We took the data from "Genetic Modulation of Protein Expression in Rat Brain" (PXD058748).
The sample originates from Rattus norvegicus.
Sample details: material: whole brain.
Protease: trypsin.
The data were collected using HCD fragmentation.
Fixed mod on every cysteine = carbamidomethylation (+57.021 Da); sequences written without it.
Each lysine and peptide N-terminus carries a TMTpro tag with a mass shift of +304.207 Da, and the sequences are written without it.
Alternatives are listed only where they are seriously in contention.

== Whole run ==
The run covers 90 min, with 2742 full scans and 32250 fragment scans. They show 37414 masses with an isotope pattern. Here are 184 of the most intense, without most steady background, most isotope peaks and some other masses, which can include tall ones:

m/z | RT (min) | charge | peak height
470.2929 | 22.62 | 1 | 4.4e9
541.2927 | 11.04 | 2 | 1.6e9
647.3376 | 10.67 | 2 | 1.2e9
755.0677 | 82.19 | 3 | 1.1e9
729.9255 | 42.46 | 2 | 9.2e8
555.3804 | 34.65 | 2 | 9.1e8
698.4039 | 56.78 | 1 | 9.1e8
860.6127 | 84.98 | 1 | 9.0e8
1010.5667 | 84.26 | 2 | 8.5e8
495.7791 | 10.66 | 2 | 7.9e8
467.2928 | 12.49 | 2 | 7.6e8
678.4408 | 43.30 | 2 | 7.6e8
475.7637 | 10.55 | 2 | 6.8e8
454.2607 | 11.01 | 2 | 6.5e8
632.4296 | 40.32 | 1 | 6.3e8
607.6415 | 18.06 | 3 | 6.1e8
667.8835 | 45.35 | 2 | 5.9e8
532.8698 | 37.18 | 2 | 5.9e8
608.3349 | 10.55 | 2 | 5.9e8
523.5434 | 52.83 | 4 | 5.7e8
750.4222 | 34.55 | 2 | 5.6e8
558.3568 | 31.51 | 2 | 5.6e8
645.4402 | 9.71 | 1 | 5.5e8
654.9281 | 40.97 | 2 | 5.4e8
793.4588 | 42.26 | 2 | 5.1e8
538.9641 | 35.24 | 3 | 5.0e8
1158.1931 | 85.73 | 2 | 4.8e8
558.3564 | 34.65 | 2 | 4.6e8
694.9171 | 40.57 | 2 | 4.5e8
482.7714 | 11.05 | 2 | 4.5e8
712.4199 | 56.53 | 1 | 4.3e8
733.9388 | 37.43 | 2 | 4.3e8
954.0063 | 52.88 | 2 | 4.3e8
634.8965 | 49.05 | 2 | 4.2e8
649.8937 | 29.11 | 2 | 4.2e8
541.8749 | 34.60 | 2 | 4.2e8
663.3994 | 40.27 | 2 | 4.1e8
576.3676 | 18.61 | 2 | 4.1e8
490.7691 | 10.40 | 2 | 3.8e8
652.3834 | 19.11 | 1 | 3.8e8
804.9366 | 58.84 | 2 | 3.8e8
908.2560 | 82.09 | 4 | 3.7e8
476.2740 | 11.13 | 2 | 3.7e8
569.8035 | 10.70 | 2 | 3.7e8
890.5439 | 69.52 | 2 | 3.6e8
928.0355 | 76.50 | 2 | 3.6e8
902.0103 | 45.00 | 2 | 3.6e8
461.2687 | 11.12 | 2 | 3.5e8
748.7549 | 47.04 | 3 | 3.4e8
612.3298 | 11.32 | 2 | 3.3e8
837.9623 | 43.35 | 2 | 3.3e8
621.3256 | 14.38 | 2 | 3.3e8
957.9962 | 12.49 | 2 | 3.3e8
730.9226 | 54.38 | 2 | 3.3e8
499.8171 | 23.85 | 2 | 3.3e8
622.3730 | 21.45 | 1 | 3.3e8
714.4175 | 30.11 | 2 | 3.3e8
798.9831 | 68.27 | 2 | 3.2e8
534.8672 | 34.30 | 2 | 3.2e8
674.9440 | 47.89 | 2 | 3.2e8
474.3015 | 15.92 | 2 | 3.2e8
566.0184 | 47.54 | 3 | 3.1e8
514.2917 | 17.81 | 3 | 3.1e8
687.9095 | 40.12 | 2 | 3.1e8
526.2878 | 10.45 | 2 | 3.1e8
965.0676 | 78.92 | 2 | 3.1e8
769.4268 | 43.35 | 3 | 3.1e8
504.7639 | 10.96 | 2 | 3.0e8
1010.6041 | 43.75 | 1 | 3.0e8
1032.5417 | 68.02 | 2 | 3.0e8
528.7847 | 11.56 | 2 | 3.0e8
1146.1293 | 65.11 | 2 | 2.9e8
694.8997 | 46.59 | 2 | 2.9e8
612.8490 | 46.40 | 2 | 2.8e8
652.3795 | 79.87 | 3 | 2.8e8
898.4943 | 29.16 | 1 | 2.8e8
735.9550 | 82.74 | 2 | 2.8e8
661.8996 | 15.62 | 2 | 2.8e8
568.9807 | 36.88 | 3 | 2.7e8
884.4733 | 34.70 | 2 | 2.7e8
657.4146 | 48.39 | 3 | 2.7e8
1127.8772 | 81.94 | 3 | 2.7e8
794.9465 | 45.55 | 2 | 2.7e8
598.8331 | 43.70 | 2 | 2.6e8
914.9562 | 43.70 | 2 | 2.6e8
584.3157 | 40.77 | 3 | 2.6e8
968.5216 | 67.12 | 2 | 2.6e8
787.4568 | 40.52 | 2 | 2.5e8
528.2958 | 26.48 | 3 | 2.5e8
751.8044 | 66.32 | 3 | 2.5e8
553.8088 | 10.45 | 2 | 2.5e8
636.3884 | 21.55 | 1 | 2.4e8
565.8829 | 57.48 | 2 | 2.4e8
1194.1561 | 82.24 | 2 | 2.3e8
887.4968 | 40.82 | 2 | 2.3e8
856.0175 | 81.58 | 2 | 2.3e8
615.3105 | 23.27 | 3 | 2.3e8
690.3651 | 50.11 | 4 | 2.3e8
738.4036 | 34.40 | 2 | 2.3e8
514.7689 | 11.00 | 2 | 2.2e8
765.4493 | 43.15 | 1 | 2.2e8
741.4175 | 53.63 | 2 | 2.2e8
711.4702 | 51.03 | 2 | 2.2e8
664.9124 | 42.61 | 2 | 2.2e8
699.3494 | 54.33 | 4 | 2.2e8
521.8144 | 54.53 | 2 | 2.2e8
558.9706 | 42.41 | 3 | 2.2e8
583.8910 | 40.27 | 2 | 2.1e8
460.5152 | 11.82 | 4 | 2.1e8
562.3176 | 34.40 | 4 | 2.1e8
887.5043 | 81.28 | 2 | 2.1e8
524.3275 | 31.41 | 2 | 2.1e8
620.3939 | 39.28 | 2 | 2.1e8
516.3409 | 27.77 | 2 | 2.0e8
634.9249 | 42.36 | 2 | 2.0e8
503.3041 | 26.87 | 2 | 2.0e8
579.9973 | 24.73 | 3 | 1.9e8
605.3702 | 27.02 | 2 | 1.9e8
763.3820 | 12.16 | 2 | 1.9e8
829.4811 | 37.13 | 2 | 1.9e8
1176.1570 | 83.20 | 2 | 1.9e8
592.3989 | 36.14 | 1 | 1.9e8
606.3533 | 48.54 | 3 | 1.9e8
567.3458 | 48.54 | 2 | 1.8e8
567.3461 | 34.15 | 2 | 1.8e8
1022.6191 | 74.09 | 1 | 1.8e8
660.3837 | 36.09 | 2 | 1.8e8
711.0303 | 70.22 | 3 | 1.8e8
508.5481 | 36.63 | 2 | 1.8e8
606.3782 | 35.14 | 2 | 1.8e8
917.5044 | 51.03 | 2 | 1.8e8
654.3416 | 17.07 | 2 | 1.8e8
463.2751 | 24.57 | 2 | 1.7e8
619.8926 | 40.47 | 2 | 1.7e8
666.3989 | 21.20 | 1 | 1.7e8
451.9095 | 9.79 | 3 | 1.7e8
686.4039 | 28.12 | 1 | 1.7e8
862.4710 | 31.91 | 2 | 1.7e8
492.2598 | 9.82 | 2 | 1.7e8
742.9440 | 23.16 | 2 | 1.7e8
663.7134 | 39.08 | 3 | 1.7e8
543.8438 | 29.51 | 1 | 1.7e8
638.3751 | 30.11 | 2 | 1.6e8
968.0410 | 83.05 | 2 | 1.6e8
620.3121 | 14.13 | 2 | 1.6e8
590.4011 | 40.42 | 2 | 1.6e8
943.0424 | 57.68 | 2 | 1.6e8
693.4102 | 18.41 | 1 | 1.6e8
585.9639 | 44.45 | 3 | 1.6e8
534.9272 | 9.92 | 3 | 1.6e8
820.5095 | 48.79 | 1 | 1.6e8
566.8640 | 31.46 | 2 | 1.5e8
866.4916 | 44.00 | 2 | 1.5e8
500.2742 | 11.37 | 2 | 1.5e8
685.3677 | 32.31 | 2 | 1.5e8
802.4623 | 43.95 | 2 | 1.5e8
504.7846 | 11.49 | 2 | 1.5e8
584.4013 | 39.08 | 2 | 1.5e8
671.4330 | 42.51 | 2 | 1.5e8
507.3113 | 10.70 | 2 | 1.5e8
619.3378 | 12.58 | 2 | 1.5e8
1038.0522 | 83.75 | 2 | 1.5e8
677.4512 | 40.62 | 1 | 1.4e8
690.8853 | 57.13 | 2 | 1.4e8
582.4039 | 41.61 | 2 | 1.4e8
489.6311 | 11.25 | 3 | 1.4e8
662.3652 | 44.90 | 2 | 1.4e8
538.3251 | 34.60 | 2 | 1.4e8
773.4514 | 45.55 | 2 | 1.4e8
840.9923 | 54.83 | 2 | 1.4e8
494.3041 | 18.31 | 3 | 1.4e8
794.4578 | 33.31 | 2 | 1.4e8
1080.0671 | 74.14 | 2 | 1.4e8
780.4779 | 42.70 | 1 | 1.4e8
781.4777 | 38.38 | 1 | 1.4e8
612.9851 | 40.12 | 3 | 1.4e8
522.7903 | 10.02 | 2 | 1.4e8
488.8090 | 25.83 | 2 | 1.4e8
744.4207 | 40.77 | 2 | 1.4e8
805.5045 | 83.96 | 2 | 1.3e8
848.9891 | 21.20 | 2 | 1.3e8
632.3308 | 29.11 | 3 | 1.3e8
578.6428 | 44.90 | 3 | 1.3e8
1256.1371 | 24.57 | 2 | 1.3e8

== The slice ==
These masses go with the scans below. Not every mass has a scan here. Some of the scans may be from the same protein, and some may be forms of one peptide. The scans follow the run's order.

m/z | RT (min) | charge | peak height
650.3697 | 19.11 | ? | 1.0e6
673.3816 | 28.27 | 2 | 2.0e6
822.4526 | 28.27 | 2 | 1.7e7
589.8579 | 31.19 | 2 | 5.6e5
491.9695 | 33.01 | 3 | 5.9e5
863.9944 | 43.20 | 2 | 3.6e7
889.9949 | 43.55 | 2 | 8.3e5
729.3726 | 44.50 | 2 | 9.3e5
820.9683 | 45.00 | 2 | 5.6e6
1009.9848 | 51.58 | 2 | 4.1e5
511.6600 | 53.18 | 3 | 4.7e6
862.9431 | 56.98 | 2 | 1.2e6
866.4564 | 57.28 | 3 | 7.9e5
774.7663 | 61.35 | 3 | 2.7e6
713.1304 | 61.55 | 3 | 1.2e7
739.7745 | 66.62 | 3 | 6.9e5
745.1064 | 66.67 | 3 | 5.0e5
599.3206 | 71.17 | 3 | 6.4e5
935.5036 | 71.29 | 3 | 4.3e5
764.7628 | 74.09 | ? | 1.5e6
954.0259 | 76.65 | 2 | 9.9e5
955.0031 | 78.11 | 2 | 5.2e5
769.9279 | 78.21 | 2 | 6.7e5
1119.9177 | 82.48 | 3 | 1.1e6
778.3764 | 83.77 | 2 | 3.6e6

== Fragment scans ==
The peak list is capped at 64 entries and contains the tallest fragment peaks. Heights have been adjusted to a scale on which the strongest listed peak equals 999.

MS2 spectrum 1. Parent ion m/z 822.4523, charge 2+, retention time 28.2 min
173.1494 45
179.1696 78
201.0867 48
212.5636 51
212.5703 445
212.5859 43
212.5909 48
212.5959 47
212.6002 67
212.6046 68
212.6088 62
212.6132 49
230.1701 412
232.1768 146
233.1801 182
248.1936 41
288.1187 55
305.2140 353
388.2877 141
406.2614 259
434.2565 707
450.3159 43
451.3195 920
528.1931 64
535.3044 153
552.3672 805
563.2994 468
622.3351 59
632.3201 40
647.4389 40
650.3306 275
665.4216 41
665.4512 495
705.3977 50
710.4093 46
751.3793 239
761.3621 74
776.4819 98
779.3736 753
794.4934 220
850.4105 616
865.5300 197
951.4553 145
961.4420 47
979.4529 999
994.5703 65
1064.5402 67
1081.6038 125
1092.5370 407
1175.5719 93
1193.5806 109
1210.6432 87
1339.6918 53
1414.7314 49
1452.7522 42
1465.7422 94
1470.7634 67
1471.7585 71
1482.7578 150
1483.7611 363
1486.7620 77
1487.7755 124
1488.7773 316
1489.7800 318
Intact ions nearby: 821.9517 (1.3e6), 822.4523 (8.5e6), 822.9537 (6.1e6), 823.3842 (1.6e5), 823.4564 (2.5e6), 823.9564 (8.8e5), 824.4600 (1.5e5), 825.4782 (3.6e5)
Peptide: EESEAELTK, 99%
From: Protein piccolo (Pclo, Q9JKS6)
Annotation: [(201.0867, "int. EA"), (288.1187, "int. SEA"), (305.2140, "cleaved tag"), (406.2614, "a1"), (434.2565, "b1"), (451.3195, "y1"), (535.3044, "a2"), (552.3672, "y2"), (563.2994, "b2"), (622.3351, "a3"), (632.3201, "b3-H2O"), (647.4389, "y3-H2O"), (650.3306, "b3"), (665.4512, "y3"), (751.3793, "a4"), (761.3621, "b4-H2O"), (776.4819, "y4-H2O"), (779.3736, "b4"), (794.4934, "y4"), (850.4105, "b5"), (865.5300, "y5"), (951.4553, "a6"), (961.4420, "b6-H2O"), (979.4529, "b6"), (994.5703, "y6"), (1064.5402, "a7"), (1081.6038, "y7"), (1092.5370, "b7"), (1175.5719, "b8-H2O"), (1193.5806, "b8"), (1210.6432, "y8")]

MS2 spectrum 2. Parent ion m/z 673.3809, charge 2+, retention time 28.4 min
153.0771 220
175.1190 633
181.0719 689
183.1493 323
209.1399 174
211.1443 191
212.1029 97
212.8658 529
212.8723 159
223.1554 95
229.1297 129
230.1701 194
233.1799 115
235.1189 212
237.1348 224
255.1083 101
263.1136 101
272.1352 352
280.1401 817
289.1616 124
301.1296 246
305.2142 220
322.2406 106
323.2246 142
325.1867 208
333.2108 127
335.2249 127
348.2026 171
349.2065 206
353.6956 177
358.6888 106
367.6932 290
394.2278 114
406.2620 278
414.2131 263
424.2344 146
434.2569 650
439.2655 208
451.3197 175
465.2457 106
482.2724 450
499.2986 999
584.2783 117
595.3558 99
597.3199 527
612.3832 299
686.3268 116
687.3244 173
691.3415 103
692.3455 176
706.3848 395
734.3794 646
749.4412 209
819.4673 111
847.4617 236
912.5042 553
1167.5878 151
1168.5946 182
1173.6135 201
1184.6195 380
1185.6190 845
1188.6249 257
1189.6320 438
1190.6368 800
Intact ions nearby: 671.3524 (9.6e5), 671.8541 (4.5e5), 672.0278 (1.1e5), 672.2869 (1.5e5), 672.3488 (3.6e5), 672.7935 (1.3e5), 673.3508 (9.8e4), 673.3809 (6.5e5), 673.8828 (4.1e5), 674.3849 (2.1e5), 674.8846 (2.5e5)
Peptide: EYHLPINR, 98%
From: Galactose mutarotase (Galm, Q66HG4)
Annotation: [(175.1190, "y1"), (272.1352, "y2-NH3"), (289.1616, "y2"), (305.2142, "cleaved tag"), (325.1867, "int. PIN"), (348.2026, "int. HLP"), (406.2620, "a1"), (414.2131, "int. YHL"), (424.2344, "b4²⁺"), (434.2569, "b1"), (482.2724, "y4-NH3"), (499.2986, "y4"), (595.3558, "y5-NH3"), (597.3199, "b2"), (612.3832, "y5"), (706.3848, "a3"), (734.3794, "b3"), (749.4412, "y6"), (819.4673, "a4"), (847.4617, "b4"), (912.5042, "y7")]

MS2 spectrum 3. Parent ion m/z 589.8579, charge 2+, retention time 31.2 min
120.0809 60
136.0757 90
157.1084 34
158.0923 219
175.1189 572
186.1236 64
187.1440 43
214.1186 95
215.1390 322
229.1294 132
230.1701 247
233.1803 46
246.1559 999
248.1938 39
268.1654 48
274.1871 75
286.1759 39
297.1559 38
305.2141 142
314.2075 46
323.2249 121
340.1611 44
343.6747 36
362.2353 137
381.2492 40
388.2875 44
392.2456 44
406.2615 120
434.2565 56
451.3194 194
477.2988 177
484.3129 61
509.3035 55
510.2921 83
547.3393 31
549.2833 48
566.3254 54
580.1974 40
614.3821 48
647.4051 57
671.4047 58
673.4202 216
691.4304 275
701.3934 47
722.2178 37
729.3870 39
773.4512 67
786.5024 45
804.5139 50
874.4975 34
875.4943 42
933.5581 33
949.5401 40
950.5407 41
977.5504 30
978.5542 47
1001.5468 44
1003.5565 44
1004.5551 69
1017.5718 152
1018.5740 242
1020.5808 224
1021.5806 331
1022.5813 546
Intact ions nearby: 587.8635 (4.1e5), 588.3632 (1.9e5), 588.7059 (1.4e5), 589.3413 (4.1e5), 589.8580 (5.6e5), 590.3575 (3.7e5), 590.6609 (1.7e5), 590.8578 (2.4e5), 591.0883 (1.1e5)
Peptide: TALTIEAR, 99%
From: Janus kinase and microtubule interacting protein 2 (Jakmip2, A0A0G2JT21)
Annotation: [(157.1084, "y1-H2O"), (158.0923, "y1-NH3"), (175.1189, "y1"), (229.1294, "y2-NH3"), (246.1559, "y2"), (268.1654, "int. ALT-H2O"), (286.1759, "int. ALT"), (305.2141, "cleaved tag"), (406.2615, "b1"), (477.2988, "b2"), (673.4202, "b4-H2O"), (691.4304, "b4"), (773.4512, "y7"), (786.5024, "b5-H2O"), (804.5139, "b5"), (933.5581, "b6")]

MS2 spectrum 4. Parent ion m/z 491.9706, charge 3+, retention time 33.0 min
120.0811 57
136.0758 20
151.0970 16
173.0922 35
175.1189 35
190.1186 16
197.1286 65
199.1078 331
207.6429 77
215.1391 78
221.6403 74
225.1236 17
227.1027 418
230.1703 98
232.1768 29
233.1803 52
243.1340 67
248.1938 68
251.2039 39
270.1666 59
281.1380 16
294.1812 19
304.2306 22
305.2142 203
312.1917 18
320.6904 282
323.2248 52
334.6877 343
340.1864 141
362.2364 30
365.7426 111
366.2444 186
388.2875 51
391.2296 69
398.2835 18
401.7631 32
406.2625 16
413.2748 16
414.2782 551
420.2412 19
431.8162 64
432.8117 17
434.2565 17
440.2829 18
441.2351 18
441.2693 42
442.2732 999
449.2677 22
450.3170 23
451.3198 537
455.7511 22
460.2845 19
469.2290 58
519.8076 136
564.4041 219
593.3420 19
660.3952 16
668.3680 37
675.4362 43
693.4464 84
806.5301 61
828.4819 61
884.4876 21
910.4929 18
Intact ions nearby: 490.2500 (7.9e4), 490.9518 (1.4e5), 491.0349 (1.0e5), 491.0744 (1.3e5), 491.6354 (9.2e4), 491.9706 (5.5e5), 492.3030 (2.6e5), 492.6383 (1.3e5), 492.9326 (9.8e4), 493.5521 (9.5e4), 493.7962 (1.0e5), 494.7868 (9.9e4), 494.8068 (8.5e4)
Peptide: HPELEIK, 99%
From: DNA-binding protein SMUBP-2 (Ighmbp2, Q9EQN5)
Annotation: [(199.1078, "int. PE-CO"), (215.1391, "int. EL-CO"), (221.6403, "b1²⁺"), (225.1236, "int. EL-H2O"), (227.1027, "int. PE"), (243.1340, "int. EL"), (270.1666, "b2²⁺"), (305.2142, "cleaved tag"), (334.6877, "b3²⁺"), (340.1864, "int. PEL"), (391.2296, "b4²⁺"), (414.2782, "a1"), (442.2732, "b1"), (451.3198, "y1"), (455.7511, "b5²⁺"), (469.2290, "int. PELE"), (564.4041, "y2"), (668.3680, "b3"), (675.4362, "y3-H2O"), (693.4464, "y3"), (806.5301, "y4"), (910.4929, "b5")]

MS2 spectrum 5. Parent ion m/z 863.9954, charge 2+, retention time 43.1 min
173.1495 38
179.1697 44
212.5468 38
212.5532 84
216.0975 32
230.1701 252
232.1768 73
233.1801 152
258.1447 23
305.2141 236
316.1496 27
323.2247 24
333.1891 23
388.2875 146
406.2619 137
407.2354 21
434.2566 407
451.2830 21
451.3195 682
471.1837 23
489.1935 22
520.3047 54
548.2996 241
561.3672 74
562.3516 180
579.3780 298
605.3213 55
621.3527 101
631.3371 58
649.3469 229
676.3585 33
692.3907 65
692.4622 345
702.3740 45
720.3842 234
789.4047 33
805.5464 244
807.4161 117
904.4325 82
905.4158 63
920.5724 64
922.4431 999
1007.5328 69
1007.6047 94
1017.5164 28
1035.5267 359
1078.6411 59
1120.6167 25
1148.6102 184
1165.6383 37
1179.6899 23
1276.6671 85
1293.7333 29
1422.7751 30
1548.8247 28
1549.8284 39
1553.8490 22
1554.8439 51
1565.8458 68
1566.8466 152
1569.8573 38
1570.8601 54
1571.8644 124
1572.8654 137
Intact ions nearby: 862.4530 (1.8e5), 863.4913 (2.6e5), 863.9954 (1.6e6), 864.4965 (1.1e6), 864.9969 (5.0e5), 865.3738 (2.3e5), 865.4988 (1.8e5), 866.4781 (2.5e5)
Peptide: ENTASDILQK, 99%
From: DnaJ homolog subfamily C member 11 (Dnajc11, A6IUF7)
Annotation: [(216.0975, "int. NT"), (305.2141, "cleaved tag"), (316.1496, "int. SDI"), (406.2619, "a1"), (434.2566, "b1"), (451.3195, "y1"), (520.3047, "a2"), (548.2996, "b2"), (561.3672, "y2-H2O"), (562.3516, "y2-NH3"), (579.3780, "y2"), (621.3527, "a3"), (631.3371, "b3-H2O"), (649.3469, "b3"), (692.3907, "a4"), (692.4622, "y3"), (702.3740, "b4-H2O"), (720.3842, "b4"), (789.4047, "b5-H2O"), (805.5464, "y4"), (807.4161, "b5"), (904.4325, "b6-H2O"), (905.4158, "b6-NH3"), (920.5724, "y5"), (922.4431, "b6"), (1007.5328, "a7"), (1007.6047, "y6"), (1017.5164, "b7-H2O"), (1035.5267, "b7"), (1078.6411, "y7"), (1120.6167, "a8"), (1148.6102, "b8"), (1179.6899, "y8"), (1276.6671, "b9"), (1293.7333, "y9")]

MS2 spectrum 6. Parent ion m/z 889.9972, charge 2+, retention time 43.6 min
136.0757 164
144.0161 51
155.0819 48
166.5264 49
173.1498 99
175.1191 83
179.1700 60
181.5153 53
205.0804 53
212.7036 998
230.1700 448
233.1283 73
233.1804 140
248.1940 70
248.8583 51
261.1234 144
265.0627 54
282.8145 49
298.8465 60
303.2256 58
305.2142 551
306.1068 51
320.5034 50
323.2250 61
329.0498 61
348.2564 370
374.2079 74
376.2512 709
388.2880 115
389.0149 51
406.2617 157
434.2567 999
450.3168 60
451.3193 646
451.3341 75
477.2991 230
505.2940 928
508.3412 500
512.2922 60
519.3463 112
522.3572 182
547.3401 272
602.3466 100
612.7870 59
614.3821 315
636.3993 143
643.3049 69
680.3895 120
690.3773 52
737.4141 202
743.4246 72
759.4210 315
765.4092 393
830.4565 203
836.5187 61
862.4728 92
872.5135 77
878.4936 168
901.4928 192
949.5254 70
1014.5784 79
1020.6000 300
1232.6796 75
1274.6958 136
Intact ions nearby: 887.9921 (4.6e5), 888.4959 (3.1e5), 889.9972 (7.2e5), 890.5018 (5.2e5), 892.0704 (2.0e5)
Peptide: AEPYIASEYK, 99%
From: Dedicator of cytokinesis 9 (Dock9, F1LSM8)
Annotation: [(136.0757, "imm Y"), (305.2142, "cleaved tag"), (348.2564, "a1"), (374.2079, "int. PYI"), (376.2512, "b1"), (451.3193, "y1"), (477.2991, "a2"), (505.2940, "b2"), (602.3466, "b3"), (614.3821, "y2"), (737.4141, "a4"), (743.4246, "y3"), (765.4092, "b4"), (830.4565, "y4"), (878.4936, "b5"), (901.4928, "y5"), (949.5254, "b6"), (1014.5784, "y6"), (1274.6958, "y8")]

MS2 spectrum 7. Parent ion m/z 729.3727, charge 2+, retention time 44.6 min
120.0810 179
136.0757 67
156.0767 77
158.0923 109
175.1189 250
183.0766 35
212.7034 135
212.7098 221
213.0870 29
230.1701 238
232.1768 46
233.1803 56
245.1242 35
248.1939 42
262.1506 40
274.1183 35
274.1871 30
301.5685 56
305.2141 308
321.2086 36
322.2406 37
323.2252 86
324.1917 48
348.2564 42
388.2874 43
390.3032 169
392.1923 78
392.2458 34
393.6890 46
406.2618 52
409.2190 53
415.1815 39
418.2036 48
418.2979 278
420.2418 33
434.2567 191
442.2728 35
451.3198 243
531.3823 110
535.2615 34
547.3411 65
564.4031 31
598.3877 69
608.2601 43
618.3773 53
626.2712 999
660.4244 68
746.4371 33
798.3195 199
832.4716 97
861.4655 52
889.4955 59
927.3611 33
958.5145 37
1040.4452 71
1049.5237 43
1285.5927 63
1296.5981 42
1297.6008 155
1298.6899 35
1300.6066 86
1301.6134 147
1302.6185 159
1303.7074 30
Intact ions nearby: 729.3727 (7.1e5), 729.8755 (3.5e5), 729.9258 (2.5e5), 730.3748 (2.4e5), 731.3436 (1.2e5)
Peptide: LLEGDGCFSR, 99%
From: FAST kinase domain-containing protein 2, mitochondrial (Fastkd2, Q5M7V7)
Annotation: [(120.0810, "imm F"), (158.0923, "y1-NH3"), (175.1189, "y1"), (245.1242, "y2-NH3"), (262.1506, "y2"), (305.2141, "cleaved tag"), (390.3032, "a1"), (392.1923, "y3-NH3"), (409.2190, "y3"), (415.1815, "int. LEGD"), (418.2979, "b1"), (531.3823, "b2"), (608.2601, "y5-H2O"), (626.2712, "y5"), (660.4244, "b3"), (798.3195, "y7"), (832.4716, "b5"), (889.4955, "b6"), (927.3611, "y8"), (1040.4452, "y9"), (1049.5237, "b7")]

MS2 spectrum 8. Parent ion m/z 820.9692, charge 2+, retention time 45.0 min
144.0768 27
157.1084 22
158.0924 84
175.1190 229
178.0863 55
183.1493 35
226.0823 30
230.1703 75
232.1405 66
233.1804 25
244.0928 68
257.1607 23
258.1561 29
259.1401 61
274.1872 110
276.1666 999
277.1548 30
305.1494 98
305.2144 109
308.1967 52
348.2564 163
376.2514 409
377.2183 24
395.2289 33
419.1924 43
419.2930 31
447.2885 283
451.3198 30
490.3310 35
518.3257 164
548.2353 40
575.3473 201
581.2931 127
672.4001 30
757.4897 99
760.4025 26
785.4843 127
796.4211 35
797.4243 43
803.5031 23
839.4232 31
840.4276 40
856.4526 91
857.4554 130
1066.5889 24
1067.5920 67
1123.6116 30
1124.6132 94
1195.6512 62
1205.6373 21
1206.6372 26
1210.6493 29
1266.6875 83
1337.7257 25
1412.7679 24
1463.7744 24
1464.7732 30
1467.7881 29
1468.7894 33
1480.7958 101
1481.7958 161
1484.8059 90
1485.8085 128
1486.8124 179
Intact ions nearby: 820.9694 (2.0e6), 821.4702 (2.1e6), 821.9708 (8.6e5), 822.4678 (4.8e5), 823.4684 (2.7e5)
Peptide: AAAGPLPPISADTR, 99%
From: Protein piccolo (Pclo, Q9JKS6)
Annotation: [(157.1084, "y1-H2O"), (158.0924, "y1-NH3"), (175.1190, "y1"), (258.1561, "y2-H2O"), (259.1401, "y2-NH3"), (276.1666, "y2"), (305.2144, "cleaved tag"), (308.1967, "int. PLP"), (348.2564, "a1"), (376.2514, "b1"), (395.2289, "int. PPIS"), (419.2930, "a2"), (447.2885, "b2"), (490.3310, "a3"), (518.3257, "b3"), (575.3473, "b4"), (581.2931, "int. PPISAD"), (672.4001, "b5"), (757.4897, "a6"), (785.4843, "b6"), (839.4232, "y8-NH3"), (856.4526, "y8"), (1066.5889, "y10"), (1123.6116, "y11")]

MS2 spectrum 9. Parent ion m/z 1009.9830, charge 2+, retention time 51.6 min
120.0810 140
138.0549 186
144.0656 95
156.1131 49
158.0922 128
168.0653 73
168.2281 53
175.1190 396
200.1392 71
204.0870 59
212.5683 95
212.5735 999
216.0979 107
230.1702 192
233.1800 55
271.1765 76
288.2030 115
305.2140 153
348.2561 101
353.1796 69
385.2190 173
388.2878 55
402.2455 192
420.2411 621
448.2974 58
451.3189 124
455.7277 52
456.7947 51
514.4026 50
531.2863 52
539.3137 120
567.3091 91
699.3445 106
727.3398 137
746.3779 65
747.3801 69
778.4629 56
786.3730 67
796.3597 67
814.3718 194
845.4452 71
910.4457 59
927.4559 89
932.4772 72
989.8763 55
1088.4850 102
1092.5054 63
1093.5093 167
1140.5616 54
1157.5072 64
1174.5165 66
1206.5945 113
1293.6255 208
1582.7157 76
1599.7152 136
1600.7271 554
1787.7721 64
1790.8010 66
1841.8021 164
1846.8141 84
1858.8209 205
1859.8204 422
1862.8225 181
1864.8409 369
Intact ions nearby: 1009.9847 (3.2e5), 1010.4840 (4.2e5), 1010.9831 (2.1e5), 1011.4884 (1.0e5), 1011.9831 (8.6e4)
Peptide: DFCSLCSVSQENLR, 99%
From: E3 ubiquitin-protein ligase RNF34 (Rnf34, Q6AYH3)
Annotation: [(120.0810, "imm F"), (158.0922, "y1-NH3"), (175.1190, "y1"), (271.1765, "y2-NH3"), (288.2030, "y2"), (305.2140, "cleaved tag"), (385.2190, "y3-NH3"), (402.2455, "y3"), (420.2411, "b1"), (531.2863, "y4"), (539.3137, "a2"), (567.3091, "b2"), (699.3445, "a3"), (727.3398, "b3"), (746.3779, "y6"), (786.3730, "a4"), (796.3597, "b4-H2O"), (814.3718, "b4"), (845.4452, "y7"), (927.4559, "b5"), (932.4772, "y8"), (1092.5054, "y9"), (1174.5165, "b7"), (1599.7152, "y13")]

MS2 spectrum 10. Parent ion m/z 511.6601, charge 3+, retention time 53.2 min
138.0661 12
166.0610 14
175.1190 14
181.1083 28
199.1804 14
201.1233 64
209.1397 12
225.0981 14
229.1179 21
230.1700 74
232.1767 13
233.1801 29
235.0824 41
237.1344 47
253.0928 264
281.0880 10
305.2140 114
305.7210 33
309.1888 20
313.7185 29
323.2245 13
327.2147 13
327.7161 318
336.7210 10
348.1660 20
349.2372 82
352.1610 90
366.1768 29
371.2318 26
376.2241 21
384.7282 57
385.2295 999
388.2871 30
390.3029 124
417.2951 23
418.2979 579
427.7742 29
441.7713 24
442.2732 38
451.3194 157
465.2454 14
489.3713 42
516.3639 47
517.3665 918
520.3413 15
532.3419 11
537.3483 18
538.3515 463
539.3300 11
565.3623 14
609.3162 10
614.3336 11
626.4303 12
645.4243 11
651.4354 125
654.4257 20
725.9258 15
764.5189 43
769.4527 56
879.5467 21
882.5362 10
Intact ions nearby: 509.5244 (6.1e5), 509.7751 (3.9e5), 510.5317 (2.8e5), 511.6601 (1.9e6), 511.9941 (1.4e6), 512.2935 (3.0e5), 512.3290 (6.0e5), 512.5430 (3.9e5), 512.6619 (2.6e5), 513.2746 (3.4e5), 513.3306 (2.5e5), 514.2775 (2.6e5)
Peptide: IVHDLISK, 99%
From: MMS19 nucleotide excision repair protein (Mms19, M0R6T4)
Annotation: [(201.1233, "int. IS"), (209.1397, "int. VH-CO"), (225.0981, "int. HD-CO"), (229.1179, "int. DL"), (237.1344, "int. VH"), (253.0928, "int. HD"), (305.2140, "cleaved tag"), (327.7161, "b3²⁺"), (352.1610, "int. VHD"), (366.1768, "int. HDL"), (376.2241, "b4-H2O²⁺"), (385.2295, "b4²⁺"), (390.3029, "a1"), (418.2979, "b1"), (441.7713, "b5²⁺"), (451.3194, "y1"), (465.2454, "int. VHDL"), (489.3713, "a2"), (517.3665, "b2"), (520.3413, "y2-H2O"), (538.3515, "y2"), (626.4303, "a3"), (651.4354, "y3"), (654.4257, "b3"), (764.5189, "y4"), (769.4527, "b4"), (879.5467, "y5"), (882.5362, "b5")]

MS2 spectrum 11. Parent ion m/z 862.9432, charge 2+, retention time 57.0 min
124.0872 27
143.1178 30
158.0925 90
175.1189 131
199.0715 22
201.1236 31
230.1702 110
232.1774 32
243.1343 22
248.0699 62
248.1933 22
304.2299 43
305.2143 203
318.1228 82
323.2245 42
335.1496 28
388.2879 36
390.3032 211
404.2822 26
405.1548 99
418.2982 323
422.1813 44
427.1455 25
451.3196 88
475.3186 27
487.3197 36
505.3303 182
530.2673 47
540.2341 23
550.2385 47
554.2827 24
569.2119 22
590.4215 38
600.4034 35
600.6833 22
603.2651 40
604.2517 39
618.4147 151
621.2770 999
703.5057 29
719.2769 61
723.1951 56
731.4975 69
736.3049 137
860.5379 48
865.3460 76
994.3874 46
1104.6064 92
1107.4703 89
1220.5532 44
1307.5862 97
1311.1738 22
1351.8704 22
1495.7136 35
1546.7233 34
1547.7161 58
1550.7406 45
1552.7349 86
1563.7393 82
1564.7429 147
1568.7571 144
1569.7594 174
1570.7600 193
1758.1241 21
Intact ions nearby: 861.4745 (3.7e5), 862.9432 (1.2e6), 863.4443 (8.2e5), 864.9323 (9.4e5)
Peptide: LSLLEEDAQSCR, 99%
From: MMS19 nucleotide excision repair protein (Mms19, M0R6T4)
Annotation: [(158.0925, "y1-NH3"), (175.1189, "y1"), (201.1236, "int. SL"), (243.1343, "int. LE"), (248.0699, "int. SC"), (305.2143, "cleaved tag"), (318.1228, "y2-NH3"), (335.1496, "y2"), (390.3032, "a1"), (405.1548, "y3-NH3"), (418.2982, "b1"), (422.1813, "y3"), (487.3197, "b2-H2O"), (505.3303, "b2"), (550.2385, "y4"), (590.4215, "a3"), (600.4034, "b3-H2O"), (603.2651, "y5-H2O"), (604.2517, "y5-NH3"), (618.4147, "b3"), (621.2770, "y5"), (703.5057, "a4"), (719.2769, "y6-NH3"), (731.4975, "b4"), (736.3049, "y6"), (860.5379, "b5"), (865.3460, "y7"), (994.3874, "y8"), (1104.6064, "b7"), (1107.4703, "y9"), (1220.5532, "y10"), (1307.5862, "y11")]

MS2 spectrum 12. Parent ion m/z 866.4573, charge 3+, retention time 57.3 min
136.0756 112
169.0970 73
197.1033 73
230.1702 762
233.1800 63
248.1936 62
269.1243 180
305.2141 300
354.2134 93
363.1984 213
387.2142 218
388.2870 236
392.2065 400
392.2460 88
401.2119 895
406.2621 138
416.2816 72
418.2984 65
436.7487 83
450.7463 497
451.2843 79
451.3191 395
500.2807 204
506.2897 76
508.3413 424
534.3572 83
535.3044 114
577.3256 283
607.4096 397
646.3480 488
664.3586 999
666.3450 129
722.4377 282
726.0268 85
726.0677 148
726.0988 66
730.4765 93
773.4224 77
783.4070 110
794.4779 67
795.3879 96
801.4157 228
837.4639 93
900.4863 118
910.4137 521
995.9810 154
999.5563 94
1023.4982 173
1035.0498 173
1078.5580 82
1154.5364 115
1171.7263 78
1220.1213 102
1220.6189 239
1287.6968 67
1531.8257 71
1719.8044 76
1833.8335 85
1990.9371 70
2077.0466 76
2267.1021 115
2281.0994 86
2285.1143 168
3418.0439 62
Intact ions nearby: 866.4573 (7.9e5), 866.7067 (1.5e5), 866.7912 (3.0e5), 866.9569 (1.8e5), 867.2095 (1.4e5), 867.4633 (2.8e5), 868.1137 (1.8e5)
Peptide: TEMEDLMSSKDDVGK, 99%
From: Myosin-9 (Myh9, Q62812)
Annotation: [(305.2141, "cleaved tag"), (406.2621, "b1"), (451.3191, "y1"), (508.3413, "y2"), (535.3044, "b2"), (607.4096, "y3"), (666.3450, "b3"), (722.4377, "y4"), (795.3879, "b4"), (837.4639, "y5"), (910.4137, "b5"), (995.9810, "b12²⁺"), (1023.4982, "b6"), (1154.5364, "b7")]

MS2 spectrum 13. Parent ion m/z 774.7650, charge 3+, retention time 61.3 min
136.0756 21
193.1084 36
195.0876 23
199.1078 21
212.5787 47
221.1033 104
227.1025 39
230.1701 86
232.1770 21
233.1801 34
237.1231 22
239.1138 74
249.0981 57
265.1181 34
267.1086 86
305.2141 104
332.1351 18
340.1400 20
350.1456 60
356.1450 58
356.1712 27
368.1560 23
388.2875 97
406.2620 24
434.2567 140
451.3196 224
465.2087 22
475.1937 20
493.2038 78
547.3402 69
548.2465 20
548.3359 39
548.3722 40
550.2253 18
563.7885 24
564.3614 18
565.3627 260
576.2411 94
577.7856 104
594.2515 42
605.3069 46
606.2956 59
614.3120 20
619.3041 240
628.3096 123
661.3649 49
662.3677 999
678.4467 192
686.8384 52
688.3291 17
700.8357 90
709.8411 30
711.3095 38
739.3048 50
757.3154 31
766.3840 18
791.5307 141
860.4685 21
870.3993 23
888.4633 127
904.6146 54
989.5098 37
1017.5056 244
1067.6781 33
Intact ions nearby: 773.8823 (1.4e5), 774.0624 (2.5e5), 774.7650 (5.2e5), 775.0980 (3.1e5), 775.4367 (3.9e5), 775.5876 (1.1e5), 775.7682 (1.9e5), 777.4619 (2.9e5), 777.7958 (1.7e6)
Peptide: ELDPEEHTYILLNK, 99%
From: Melanoma-associated antigen E1 (Magee1, A1A5P9)
Annotation: [(136.0756, "imm Y"), (199.1078, "int. PE-CO"), (221.1033, "int. HT-H2O"), (227.1025, "int. PE"), (237.1231, "int. TY-CO"), (239.1138, "int. HT"), (249.0981, "int. EH-H2O"), (265.1181, "int. TY"), (267.1086, "int. EH"), (305.2141, "cleaved tag"), (350.1456, "int. EHT-H2O"), (356.1450, "int. PEE"), (368.1560, "int. EHT"), (406.2620, "a1"), (434.2567, "b1"), (451.3196, "y1"), (493.2038, "int. PEEH"), (547.3402, "b2"), (548.3359, "y2-NH3"), (565.3627, "y2"), (577.7856, "b7²⁺"), (594.2515, "int. PEEHT"), (619.3041, "b8-H2O²⁺"), (628.3096, "b8²⁺"), (662.3677, "b3"), (678.4467, "y3"), (700.8357, "b9-H2O²⁺"), (709.8411, "b9²⁺"), (757.3154, "int. PEEHTY"), (766.3840, "b10²⁺"), (791.5307, "y4"), (860.4685, "a5"), (888.4633, "b5"), (904.6146, "y5"), (989.5098, "a6"), (1017.5056, "b6"), (1067.6781, "y6")]

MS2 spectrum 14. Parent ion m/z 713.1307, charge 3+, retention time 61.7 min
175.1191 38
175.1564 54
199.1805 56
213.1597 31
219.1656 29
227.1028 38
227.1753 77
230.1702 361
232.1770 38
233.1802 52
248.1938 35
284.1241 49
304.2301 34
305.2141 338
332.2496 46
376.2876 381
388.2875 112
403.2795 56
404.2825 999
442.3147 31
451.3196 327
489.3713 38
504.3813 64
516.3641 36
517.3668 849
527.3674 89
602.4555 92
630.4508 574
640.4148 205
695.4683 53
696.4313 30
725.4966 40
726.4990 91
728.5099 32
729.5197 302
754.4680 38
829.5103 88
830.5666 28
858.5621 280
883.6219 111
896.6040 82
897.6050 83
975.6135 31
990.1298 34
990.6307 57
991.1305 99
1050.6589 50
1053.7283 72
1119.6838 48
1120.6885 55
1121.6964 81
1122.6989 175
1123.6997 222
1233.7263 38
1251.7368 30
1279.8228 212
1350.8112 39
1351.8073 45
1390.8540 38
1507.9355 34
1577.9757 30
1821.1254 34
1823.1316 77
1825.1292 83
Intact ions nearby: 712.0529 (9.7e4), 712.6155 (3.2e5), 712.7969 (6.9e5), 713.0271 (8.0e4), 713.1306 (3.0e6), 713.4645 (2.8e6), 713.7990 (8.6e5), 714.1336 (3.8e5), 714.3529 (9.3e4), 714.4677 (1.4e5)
Peptide: VLIVEPEGIKK, 99%
From: Alpha-1-inhibitor 3 (A1i3, P14046) (or a close relative)
Annotation: [(199.1805, "int. LI-CO"), (213.1597, "int. IV"), (227.1028, "int. EP"), (227.1753, "int. LI"), (284.1241, "int. PEG"), (305.2141, "cleaved tag"), (376.2876, "a1"), (404.2825, "b1"), (442.3147, "y2²⁺"), (451.3196, "y1"), (489.3713, "a2"), (517.3668, "b2"), (527.3674, "y4²⁺"), (602.4555, "a3"), (630.4508, "b3"), (640.4148, "y6²⁺"), (729.5197, "b4"), (754.4680, "y8²⁺"), (829.5103, "int. PEGIK"), (830.5666, "a5"), (858.5621, "b5"), (883.6219, "y2"), (1053.7283, "y4"), (1279.8228, "y6"), (1390.8540, "y7-H2O"), (1507.9355, "y8")]

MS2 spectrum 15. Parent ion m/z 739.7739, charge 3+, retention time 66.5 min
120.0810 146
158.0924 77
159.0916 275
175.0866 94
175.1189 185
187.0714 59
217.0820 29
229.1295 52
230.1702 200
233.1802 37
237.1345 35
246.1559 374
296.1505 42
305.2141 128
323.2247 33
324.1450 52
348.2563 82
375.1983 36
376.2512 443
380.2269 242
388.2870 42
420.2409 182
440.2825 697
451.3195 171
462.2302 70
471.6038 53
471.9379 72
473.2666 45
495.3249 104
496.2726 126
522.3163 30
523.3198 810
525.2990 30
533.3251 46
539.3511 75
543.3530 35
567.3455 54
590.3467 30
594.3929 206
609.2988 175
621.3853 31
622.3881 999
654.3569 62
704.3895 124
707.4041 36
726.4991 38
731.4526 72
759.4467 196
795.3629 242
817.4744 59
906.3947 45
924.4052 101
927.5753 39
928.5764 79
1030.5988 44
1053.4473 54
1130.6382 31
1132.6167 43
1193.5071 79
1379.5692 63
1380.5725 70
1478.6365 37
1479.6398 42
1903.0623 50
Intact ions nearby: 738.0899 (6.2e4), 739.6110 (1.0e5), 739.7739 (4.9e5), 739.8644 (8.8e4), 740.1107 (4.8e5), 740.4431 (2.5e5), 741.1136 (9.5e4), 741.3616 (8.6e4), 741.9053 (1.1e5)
Peptide: DIGNIISDAMKK, 90%
From: 60 kDa heat shock protein, mitochondrial (Hspd1, P63039)
Annotation: [(305.2141, "cleaved tag"), (420.2409, "b1"), (451.3195, "y1"), (533.3251, "b2"), (543.3530, "y4²⁺"), (590.3467, "b3"), (704.3895, "b4"), (817.4744, "b5"), (1132.6167, "b8")]

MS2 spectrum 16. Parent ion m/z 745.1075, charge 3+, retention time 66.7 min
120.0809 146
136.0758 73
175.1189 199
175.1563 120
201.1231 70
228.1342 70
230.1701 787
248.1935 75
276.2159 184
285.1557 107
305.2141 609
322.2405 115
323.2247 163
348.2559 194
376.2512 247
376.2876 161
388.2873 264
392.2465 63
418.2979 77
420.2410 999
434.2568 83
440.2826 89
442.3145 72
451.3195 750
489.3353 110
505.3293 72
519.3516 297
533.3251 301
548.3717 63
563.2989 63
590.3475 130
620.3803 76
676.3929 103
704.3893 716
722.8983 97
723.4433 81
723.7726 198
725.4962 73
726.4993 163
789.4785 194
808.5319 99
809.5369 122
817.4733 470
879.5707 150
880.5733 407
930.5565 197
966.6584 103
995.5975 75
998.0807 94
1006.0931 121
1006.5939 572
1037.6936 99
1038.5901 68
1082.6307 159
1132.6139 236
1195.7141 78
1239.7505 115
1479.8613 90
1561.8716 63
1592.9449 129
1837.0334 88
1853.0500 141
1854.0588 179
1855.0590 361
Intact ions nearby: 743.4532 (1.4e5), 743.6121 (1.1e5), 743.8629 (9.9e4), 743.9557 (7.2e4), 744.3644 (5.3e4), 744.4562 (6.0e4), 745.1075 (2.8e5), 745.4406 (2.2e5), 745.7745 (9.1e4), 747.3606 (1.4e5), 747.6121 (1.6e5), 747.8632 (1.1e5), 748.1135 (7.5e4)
Against scan 15, this peptide measures about 16.00 Da heavier. The peaks in common include scan 15's b1, b2, b3, b4, b5, b8 and y1.
Peptide: DIGNIISDAM[Oxidation]KK, 99%
From: 60 kDa heat shock protein, mitochondrial (Hspd1, P63039)
Annotation: [(285.1557, "int. IGN"), (305.2141, "cleaved tag"), (392.2465, "a1"), (420.2410, "b1"), (442.3145, "y2²⁺"), (451.3195, "y1"), (505.3293, "a2"), (533.3251, "b2"), (590.3475, "b3"), (676.3929, "a4"), (704.3893, "b4"), (723.7726, "prec-CH4SO³⁺"), (789.4785, "a5"), (817.4733, "b5"), (930.5565, "b6"), (966.6584, "y3-CH4SO"), (1037.6936, "y4-CH4SO"), (1132.6139, "b8"), (1239.7505, "y6-CH4SO")]

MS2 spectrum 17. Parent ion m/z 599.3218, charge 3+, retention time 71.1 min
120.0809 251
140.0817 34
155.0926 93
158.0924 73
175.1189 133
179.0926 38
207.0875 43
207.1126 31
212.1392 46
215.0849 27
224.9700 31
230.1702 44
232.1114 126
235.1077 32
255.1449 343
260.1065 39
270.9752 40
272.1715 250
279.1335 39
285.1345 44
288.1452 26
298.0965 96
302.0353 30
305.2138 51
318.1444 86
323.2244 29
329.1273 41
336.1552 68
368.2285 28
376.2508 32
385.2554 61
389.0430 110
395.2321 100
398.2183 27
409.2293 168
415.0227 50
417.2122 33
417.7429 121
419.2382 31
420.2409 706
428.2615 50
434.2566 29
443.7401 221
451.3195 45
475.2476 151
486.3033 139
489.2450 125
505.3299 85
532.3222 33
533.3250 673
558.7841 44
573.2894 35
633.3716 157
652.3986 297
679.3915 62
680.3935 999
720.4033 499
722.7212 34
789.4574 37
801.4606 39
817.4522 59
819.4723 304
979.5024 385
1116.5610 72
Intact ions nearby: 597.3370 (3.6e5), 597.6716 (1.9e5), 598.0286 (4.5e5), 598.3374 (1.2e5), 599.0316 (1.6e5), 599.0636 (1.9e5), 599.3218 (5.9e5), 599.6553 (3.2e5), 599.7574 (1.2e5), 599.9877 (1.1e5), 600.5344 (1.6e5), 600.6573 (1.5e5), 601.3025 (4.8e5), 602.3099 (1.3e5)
Peptide: DLFHCVSFTIPR, 70%; or DLFHCVSFTLPR, 30%
From: Alpha-1-inhibitor 3 (A1i3, P14046)
Annotation for the first candidate: [(120.0809, "imm F"), (158.0924, "y1-NH3"), (175.1189, "y1"), (207.1126, "int. SF-CO"), (232.1114, "int. CV-CO"), (235.1077, "int. SF"), (255.1449, "y2-NH3"), (260.1065, "int. CV"), (272.1715, "y2"), (285.1345, "int. FH"), (298.0965, "int. HC"), (305.2138, "cleaved tag"), (318.1444, "int. SFT-H2O"), (336.1552, "int. SFT"), (368.2285, "y3-NH3"), (385.2554, "y3"), (398.2183, "int. LFH"), (409.2293, "b4²⁺"), (420.2409, "b1"), (486.3033, "y4"), (489.2450, "b5²⁺"), (505.3299, "a2"), (533.3250, "b2"), (558.7841, "y9²⁺"), (573.2894, "b7-H2O²⁺"), (633.3716, "y5"), (652.3986, "a3"), (680.3935, "b3"), (720.4033, "y6"), (789.4574, "a4"), (801.4606, "y7-H2O"), (817.4522, "b4"), (819.4723, "y7"), (979.5024, "y8"), (1116.5610, "y9")]

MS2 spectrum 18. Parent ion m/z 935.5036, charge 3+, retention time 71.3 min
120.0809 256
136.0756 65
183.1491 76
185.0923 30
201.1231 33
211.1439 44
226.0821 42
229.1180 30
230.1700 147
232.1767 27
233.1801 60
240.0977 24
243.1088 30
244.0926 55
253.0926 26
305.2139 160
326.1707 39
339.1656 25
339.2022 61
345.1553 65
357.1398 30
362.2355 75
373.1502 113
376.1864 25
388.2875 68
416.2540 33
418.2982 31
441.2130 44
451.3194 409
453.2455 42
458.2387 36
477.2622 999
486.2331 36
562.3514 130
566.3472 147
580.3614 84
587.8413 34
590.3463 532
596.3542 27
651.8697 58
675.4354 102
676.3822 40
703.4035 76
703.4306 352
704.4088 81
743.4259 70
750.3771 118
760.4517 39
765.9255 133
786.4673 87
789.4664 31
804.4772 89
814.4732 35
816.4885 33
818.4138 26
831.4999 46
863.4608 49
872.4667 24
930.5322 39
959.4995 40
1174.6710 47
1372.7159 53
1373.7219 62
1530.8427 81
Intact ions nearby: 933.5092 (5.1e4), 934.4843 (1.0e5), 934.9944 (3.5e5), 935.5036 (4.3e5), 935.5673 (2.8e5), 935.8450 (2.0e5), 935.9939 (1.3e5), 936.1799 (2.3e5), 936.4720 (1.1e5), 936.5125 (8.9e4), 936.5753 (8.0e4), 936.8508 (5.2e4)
Peptide: RIQEITEQLDITTSEYEK, 90%
From: 60 kDa heat shock protein, mitochondrial (Hspd1, P63039)
Annotation: [(136.0756, "imm Y"), (305.2139, "cleaved tag"), (416.2540, "b4²⁺"), (451.3194, "y1"), (562.3514, "y2-H2O"), (580.3614, "y2"), (587.8413, "b7²⁺"), (651.8697, "b8²⁺"), (743.4259, "y3"), (765.9255, "b10²⁺"), (814.4732, "b4-NH3"), (831.4999, "b4"), (872.4667, "y4"), (959.4995, "y5"), (1174.6710, "b7"), (1530.8427, "b10")]

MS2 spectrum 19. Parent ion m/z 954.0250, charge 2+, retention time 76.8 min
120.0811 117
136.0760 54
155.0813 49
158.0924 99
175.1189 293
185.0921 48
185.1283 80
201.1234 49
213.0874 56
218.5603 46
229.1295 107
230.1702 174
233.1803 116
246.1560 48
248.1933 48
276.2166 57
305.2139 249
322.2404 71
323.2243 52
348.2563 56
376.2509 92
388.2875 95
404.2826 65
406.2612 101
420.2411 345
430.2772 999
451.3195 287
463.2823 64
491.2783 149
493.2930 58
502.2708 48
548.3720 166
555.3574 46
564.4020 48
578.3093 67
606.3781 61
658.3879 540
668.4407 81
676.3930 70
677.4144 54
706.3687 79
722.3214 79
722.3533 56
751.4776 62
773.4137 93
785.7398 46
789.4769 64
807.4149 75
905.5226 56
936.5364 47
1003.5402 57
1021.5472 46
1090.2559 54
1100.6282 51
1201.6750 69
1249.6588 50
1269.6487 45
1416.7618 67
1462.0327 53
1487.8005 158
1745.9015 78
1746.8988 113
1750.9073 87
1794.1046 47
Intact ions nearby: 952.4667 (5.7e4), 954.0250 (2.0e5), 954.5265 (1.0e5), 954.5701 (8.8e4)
Peptide: DASQTTLLDLDALAR, 99%
From: Ubiquitin carboxyl-terminal hydrolase 34 (Usp34, A0A8I5ZVK3)
Annotation: [(158.0924, "y1-NH3"), (175.1189, "y1"), (185.1283, "int. AL"), (229.1295, "y2-NH3"), (246.1560, "y2"), (305.2139, "cleaved tag"), (420.2411, "b1"), (430.2772, "y4"), (463.2823, "a2"), (491.2783, "b2"), (578.3093, "b3"), (658.3879, "y6"), (706.3687, "b4"), (773.4137, "y7"), (807.4149, "b5"), (1003.5402, "b7-H2O"), (1021.5472, "b7"), (1100.6282, "y10"), (1201.6750, "y11"), (1249.6588, "b9"), (1416.7618, "y13"), (1487.8005, "y14")]

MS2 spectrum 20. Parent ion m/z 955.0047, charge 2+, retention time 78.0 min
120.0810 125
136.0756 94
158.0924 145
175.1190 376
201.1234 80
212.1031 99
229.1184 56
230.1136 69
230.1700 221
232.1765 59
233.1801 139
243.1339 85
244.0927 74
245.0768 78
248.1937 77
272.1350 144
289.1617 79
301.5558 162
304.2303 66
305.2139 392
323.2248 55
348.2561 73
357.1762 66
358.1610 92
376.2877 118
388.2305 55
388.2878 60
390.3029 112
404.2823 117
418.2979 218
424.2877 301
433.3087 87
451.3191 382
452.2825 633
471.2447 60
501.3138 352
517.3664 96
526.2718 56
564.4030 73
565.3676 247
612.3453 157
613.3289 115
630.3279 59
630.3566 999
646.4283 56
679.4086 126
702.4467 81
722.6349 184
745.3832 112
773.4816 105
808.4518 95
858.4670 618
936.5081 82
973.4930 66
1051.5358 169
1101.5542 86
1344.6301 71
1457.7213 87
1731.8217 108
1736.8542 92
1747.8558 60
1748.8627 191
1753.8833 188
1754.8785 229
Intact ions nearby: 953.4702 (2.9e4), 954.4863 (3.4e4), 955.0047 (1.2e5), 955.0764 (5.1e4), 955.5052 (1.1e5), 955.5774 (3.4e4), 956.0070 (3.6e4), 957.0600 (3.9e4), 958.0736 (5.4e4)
Peptide: FLNEQDLDELVNR, 99%
From: Zinc fingers and homeoboxes protein 1 (Zhx1, Q8R515)
Annotation: [(120.0810, "imm F"), (158.0924, "y1-NH3"), (175.1190, "y1"), (201.1234, "int. DL-CO"), (229.1184, "int. DL"), (243.1339, "int. EL"), (244.0927, "int. NE"), (245.0768, "int. DE"), (272.1350, "y2-NH3"), (289.1617, "y2"), (305.2139, "cleaved tag"), (357.1762, "int. LNE"), (358.1610, "int. LDE"), (388.2305, "y3"), (424.2877, "a1"), (452.2825, "b1"), (471.2447, "int. LDEL"), (501.3138, "y4"), (565.3676, "b2"), (612.3453, "y5-H2O"), (613.3289, "y5-NH3"), (630.3566, "y5"), (679.4086, "b3"), (745.3832, "y6"), (808.4518, "b4"), (858.4670, "y7"), (936.5081, "b5"), (973.4930, "y8"), (1051.5358, "b6"), (1101.5542, "y9"), (1344.6301, "y11"), (1457.7213, "y12")]

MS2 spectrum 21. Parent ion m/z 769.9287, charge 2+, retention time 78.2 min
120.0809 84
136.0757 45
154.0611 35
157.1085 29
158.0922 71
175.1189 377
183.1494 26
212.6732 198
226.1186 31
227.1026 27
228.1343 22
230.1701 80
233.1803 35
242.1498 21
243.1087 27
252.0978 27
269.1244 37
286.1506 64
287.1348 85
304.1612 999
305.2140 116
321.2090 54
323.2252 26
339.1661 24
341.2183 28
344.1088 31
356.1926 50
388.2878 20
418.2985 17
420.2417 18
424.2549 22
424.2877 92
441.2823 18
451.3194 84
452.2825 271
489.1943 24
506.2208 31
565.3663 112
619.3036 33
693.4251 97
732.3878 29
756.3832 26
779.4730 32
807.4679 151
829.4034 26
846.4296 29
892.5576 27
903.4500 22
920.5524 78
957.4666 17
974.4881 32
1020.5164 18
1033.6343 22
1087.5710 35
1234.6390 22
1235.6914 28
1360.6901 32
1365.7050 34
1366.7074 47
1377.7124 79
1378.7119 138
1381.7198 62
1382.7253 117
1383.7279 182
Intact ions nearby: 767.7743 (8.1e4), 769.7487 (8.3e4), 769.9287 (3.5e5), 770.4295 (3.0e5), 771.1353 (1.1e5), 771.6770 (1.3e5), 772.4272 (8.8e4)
Peptide: FLQNLLSDER, 99%
From: Sorting nexin 25 (Snx25, A0A8I5ZS17)
Annotation: [(120.0809, "imm F"), (157.1085, "y1-H2O"), (158.0922, "y1-NH3"), (175.1189, "y1"), (228.1343, "int. NL"), (242.1498, "int. LQ"), (243.1087, "int. QN"), (286.1506, "y2-H2O"), (287.1348, "y2-NH3"), (304.1612, "y2"), (305.2140, "cleaved tag"), (341.2183, "int. NLL"), (356.1926, "int. LQN"), (424.2877, "a1"), (452.2825, "b1"), (489.1943, "y4-NH3"), (506.2208, "y4"), (565.3663, "b2"), (619.3036, "y5"), (693.4251, "b3"), (732.3878, "y6"), (779.4730, "a4"), (807.4679, "b4"), (829.4034, "y7-NH3"), (846.4296, "y7"), (892.5576, "a5"), (920.5524, "b5"), (957.4666, "y8-NH3"), (974.4881, "y8"), (1033.6343, "b6"), (1087.5710, "y9"), (1235.6914, "b8")]

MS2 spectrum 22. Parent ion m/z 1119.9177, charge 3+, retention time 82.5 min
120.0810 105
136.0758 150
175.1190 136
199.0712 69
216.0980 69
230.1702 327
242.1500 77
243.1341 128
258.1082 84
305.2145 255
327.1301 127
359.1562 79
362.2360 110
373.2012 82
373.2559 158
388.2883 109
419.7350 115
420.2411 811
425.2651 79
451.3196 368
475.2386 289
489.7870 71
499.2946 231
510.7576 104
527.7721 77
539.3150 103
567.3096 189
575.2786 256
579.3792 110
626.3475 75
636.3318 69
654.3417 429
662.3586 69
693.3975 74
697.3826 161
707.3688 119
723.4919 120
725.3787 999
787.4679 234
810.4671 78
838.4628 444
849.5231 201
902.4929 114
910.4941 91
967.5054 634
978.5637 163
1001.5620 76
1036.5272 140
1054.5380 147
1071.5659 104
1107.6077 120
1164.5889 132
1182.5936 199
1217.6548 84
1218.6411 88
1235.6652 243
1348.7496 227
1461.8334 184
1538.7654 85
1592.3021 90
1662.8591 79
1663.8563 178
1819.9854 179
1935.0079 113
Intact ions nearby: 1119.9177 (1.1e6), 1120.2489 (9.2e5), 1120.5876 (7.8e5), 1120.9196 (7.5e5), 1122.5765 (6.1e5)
Peptide: DFSALESQLQDTQELLQEENRQK, 99%
From: Myosin-9 (Myh9, Q62812)
Annotation: [(120.0810, "imm F"), (216.0980, "int. SQ"), (242.1500, "int. QL"), (243.1341, "int. LE"), (258.1082, "int. QE"), (305.2145, "cleaved tag"), (359.1562, "int. TQE"), (420.2411, "b1"), (425.2651, "y4²⁺"), (451.3196, "y1"), (489.7870, "y5²⁺"), (539.3150, "a2"), (567.3096, "b2"), (579.3792, "y2"), (626.3475, "a3"), (636.3318, "b3-H2O"), (654.3417, "b3"), (697.3826, "a4"), (707.3688, "b4-H2O"), (725.3787, "b4"), (810.4671, "a5"), (838.4628, "b5"), (849.5231, "y4"), (910.4941, "y12²⁺"), (967.5054, "b6"), (978.5637, "y5"), (1036.5272, "b7-H2O"), (1054.5380, "b7"), (1107.6077, "y6"), (1164.5889, "b8-H2O"), (1182.5936, "b8"), (1217.6548, "y7-H2O"), (1218.6411, "y7-NH3"), (1235.6652, "y7"), (1348.7496, "y8"), (1461.8334, "y9"), (1538.7654, "b11"), (1819.9854, "y12"), (1935.0079, "y13")]

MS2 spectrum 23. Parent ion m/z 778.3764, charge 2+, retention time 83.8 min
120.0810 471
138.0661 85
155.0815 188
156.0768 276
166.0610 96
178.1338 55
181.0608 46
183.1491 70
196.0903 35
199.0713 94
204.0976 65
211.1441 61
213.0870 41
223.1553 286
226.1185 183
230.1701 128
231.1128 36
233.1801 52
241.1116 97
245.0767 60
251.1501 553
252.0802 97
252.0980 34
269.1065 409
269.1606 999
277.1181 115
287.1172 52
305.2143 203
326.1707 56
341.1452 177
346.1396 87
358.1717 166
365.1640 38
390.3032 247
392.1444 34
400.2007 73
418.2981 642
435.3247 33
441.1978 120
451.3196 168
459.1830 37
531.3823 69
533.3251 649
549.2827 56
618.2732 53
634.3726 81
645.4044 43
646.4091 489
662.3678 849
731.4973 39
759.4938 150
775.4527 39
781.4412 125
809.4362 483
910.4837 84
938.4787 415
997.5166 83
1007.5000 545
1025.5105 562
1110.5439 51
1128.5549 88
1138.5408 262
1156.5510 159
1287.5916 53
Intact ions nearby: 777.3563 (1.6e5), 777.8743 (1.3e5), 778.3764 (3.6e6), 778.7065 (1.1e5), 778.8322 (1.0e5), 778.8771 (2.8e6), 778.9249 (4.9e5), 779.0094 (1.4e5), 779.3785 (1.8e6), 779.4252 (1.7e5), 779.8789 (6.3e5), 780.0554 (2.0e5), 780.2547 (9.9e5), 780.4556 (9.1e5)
Peptide: IDEFESMMHL, 99%
From: Ermin (Ermn, Q5RJL0)
Annotation: [(120.0810, "imm F"), (241.1116, "int. MH-CO"), (245.0767, "int. DE"), (251.1501, "y2-H2O"), (269.1065, "int. MH"), (269.1606, "y2"), (277.1181, "int. EF"), (305.2143, "cleaved tag"), (390.3032, "a1"), (392.1444, "int. DEF"), (400.2007, "y3"), (418.2981, "b1"), (533.3251, "b2"), (618.2732, "y5"), (634.3726, "a3"), (662.3678, "b3"), (781.4412, "a4"), (809.4362, "b4"), (910.4837, "a5"), (938.4787, "b5"), (997.5166, "a6"), (1007.5000, "b6-H2O"), (1025.5105, "b6"), (1128.5549, "a7"), (1138.5408, "b7-H2O"), (1156.5510, "b7"), (1287.5916, "b8")]

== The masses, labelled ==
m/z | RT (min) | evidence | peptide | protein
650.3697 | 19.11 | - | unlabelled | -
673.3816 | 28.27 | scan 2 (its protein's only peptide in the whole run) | EYHLPINR | Galm (rests on one peptide)
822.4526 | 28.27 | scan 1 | EESEAELTK | Pclo
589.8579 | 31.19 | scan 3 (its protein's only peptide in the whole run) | TALTIEAR | Jakmip2 (rests on one peptide)
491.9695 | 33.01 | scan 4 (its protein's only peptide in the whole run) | HPELEIK | Ighmbp2 (rests on one peptide)
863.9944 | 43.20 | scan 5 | ENTASDILQK | Dnajc11
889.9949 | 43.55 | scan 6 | AEPYIASEYK | Dock9
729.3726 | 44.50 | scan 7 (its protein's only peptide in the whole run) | LLEGDGCFSR | Fastkd2 (rests on one peptide)
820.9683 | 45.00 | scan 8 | AAAGPLPPISADTR | Pclo
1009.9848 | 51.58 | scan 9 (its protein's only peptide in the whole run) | DFCSLCSVSQENLR | Rnf34 (rests on one peptide)
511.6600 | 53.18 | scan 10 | IVHDLISK | Mms19
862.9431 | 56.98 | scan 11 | LSLLEEDAQSCR | Mms19
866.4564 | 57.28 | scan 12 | TEMEDLMSSKDDVGK | Myh9
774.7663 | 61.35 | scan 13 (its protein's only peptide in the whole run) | ELDPEEHTYILLNK | Magee1 (rests on one peptide)
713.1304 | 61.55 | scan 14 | VLIVEPEGIKK | A1i3 (or a close relative)
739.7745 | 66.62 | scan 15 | DIGNIISDAMKK | Hspd1
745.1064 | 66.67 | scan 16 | DIGNIISDAM[Oxidation]KK | Hspd1
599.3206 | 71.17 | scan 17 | DLFHCVSFTIPR (I or L uncertain) | A1i3
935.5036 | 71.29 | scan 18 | RIQEITEQLDITTSEYEK | Hspd1
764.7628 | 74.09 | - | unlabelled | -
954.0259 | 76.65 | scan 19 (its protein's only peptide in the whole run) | DASQTTLLDLDALAR | Usp34 (rests on one peptide)
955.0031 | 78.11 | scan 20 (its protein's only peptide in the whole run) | FLNEQDLDELVNR | Zhx1 (rests on one peptide)
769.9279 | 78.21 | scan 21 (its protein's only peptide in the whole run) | FLQNLLSDER | Snx25 (rests on one peptide)
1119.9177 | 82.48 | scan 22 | DFSALESQLQDTQELLQEENRQK | Myh9
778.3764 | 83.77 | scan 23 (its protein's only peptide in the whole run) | IDEFESMMHL | Ermn (rests on one peptide)

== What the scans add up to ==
- Scans 1 and 8: 2 peptides of Protein piccolo (Pclo, Q9JKS6). These scans cover residues 2270-2278 and 4322-4335 of its 5085 residues.
- Scans 10 and 11: 2 peptides of MMS19 nucleotide excision repair protein (Mms19, M0R6T4). These scans cover residues 197-204 and 493-504 of its 1031 residues.
- Scans 12 and 22: 2 peptides of Myosin-9 (Myh9, Q62812). These scans cover residues 1302-1324 and 1505-1519 of its 1961 residues.
- Scans 14 and 17: 2 peptides of Alpha-1-inhibitor 3 (A1i3, P14046). These scans cover residues 82-93 and 905-915 of its 1477 residues. 1 of the peptides could also come from a close relative.
- Scans 15, 16 and 18: 2 peptides of 60 kDa heat shock protein, mitochondrial (Hspd1, P63039). These scans cover residues 181-192 and 370-387 of its 573 residues.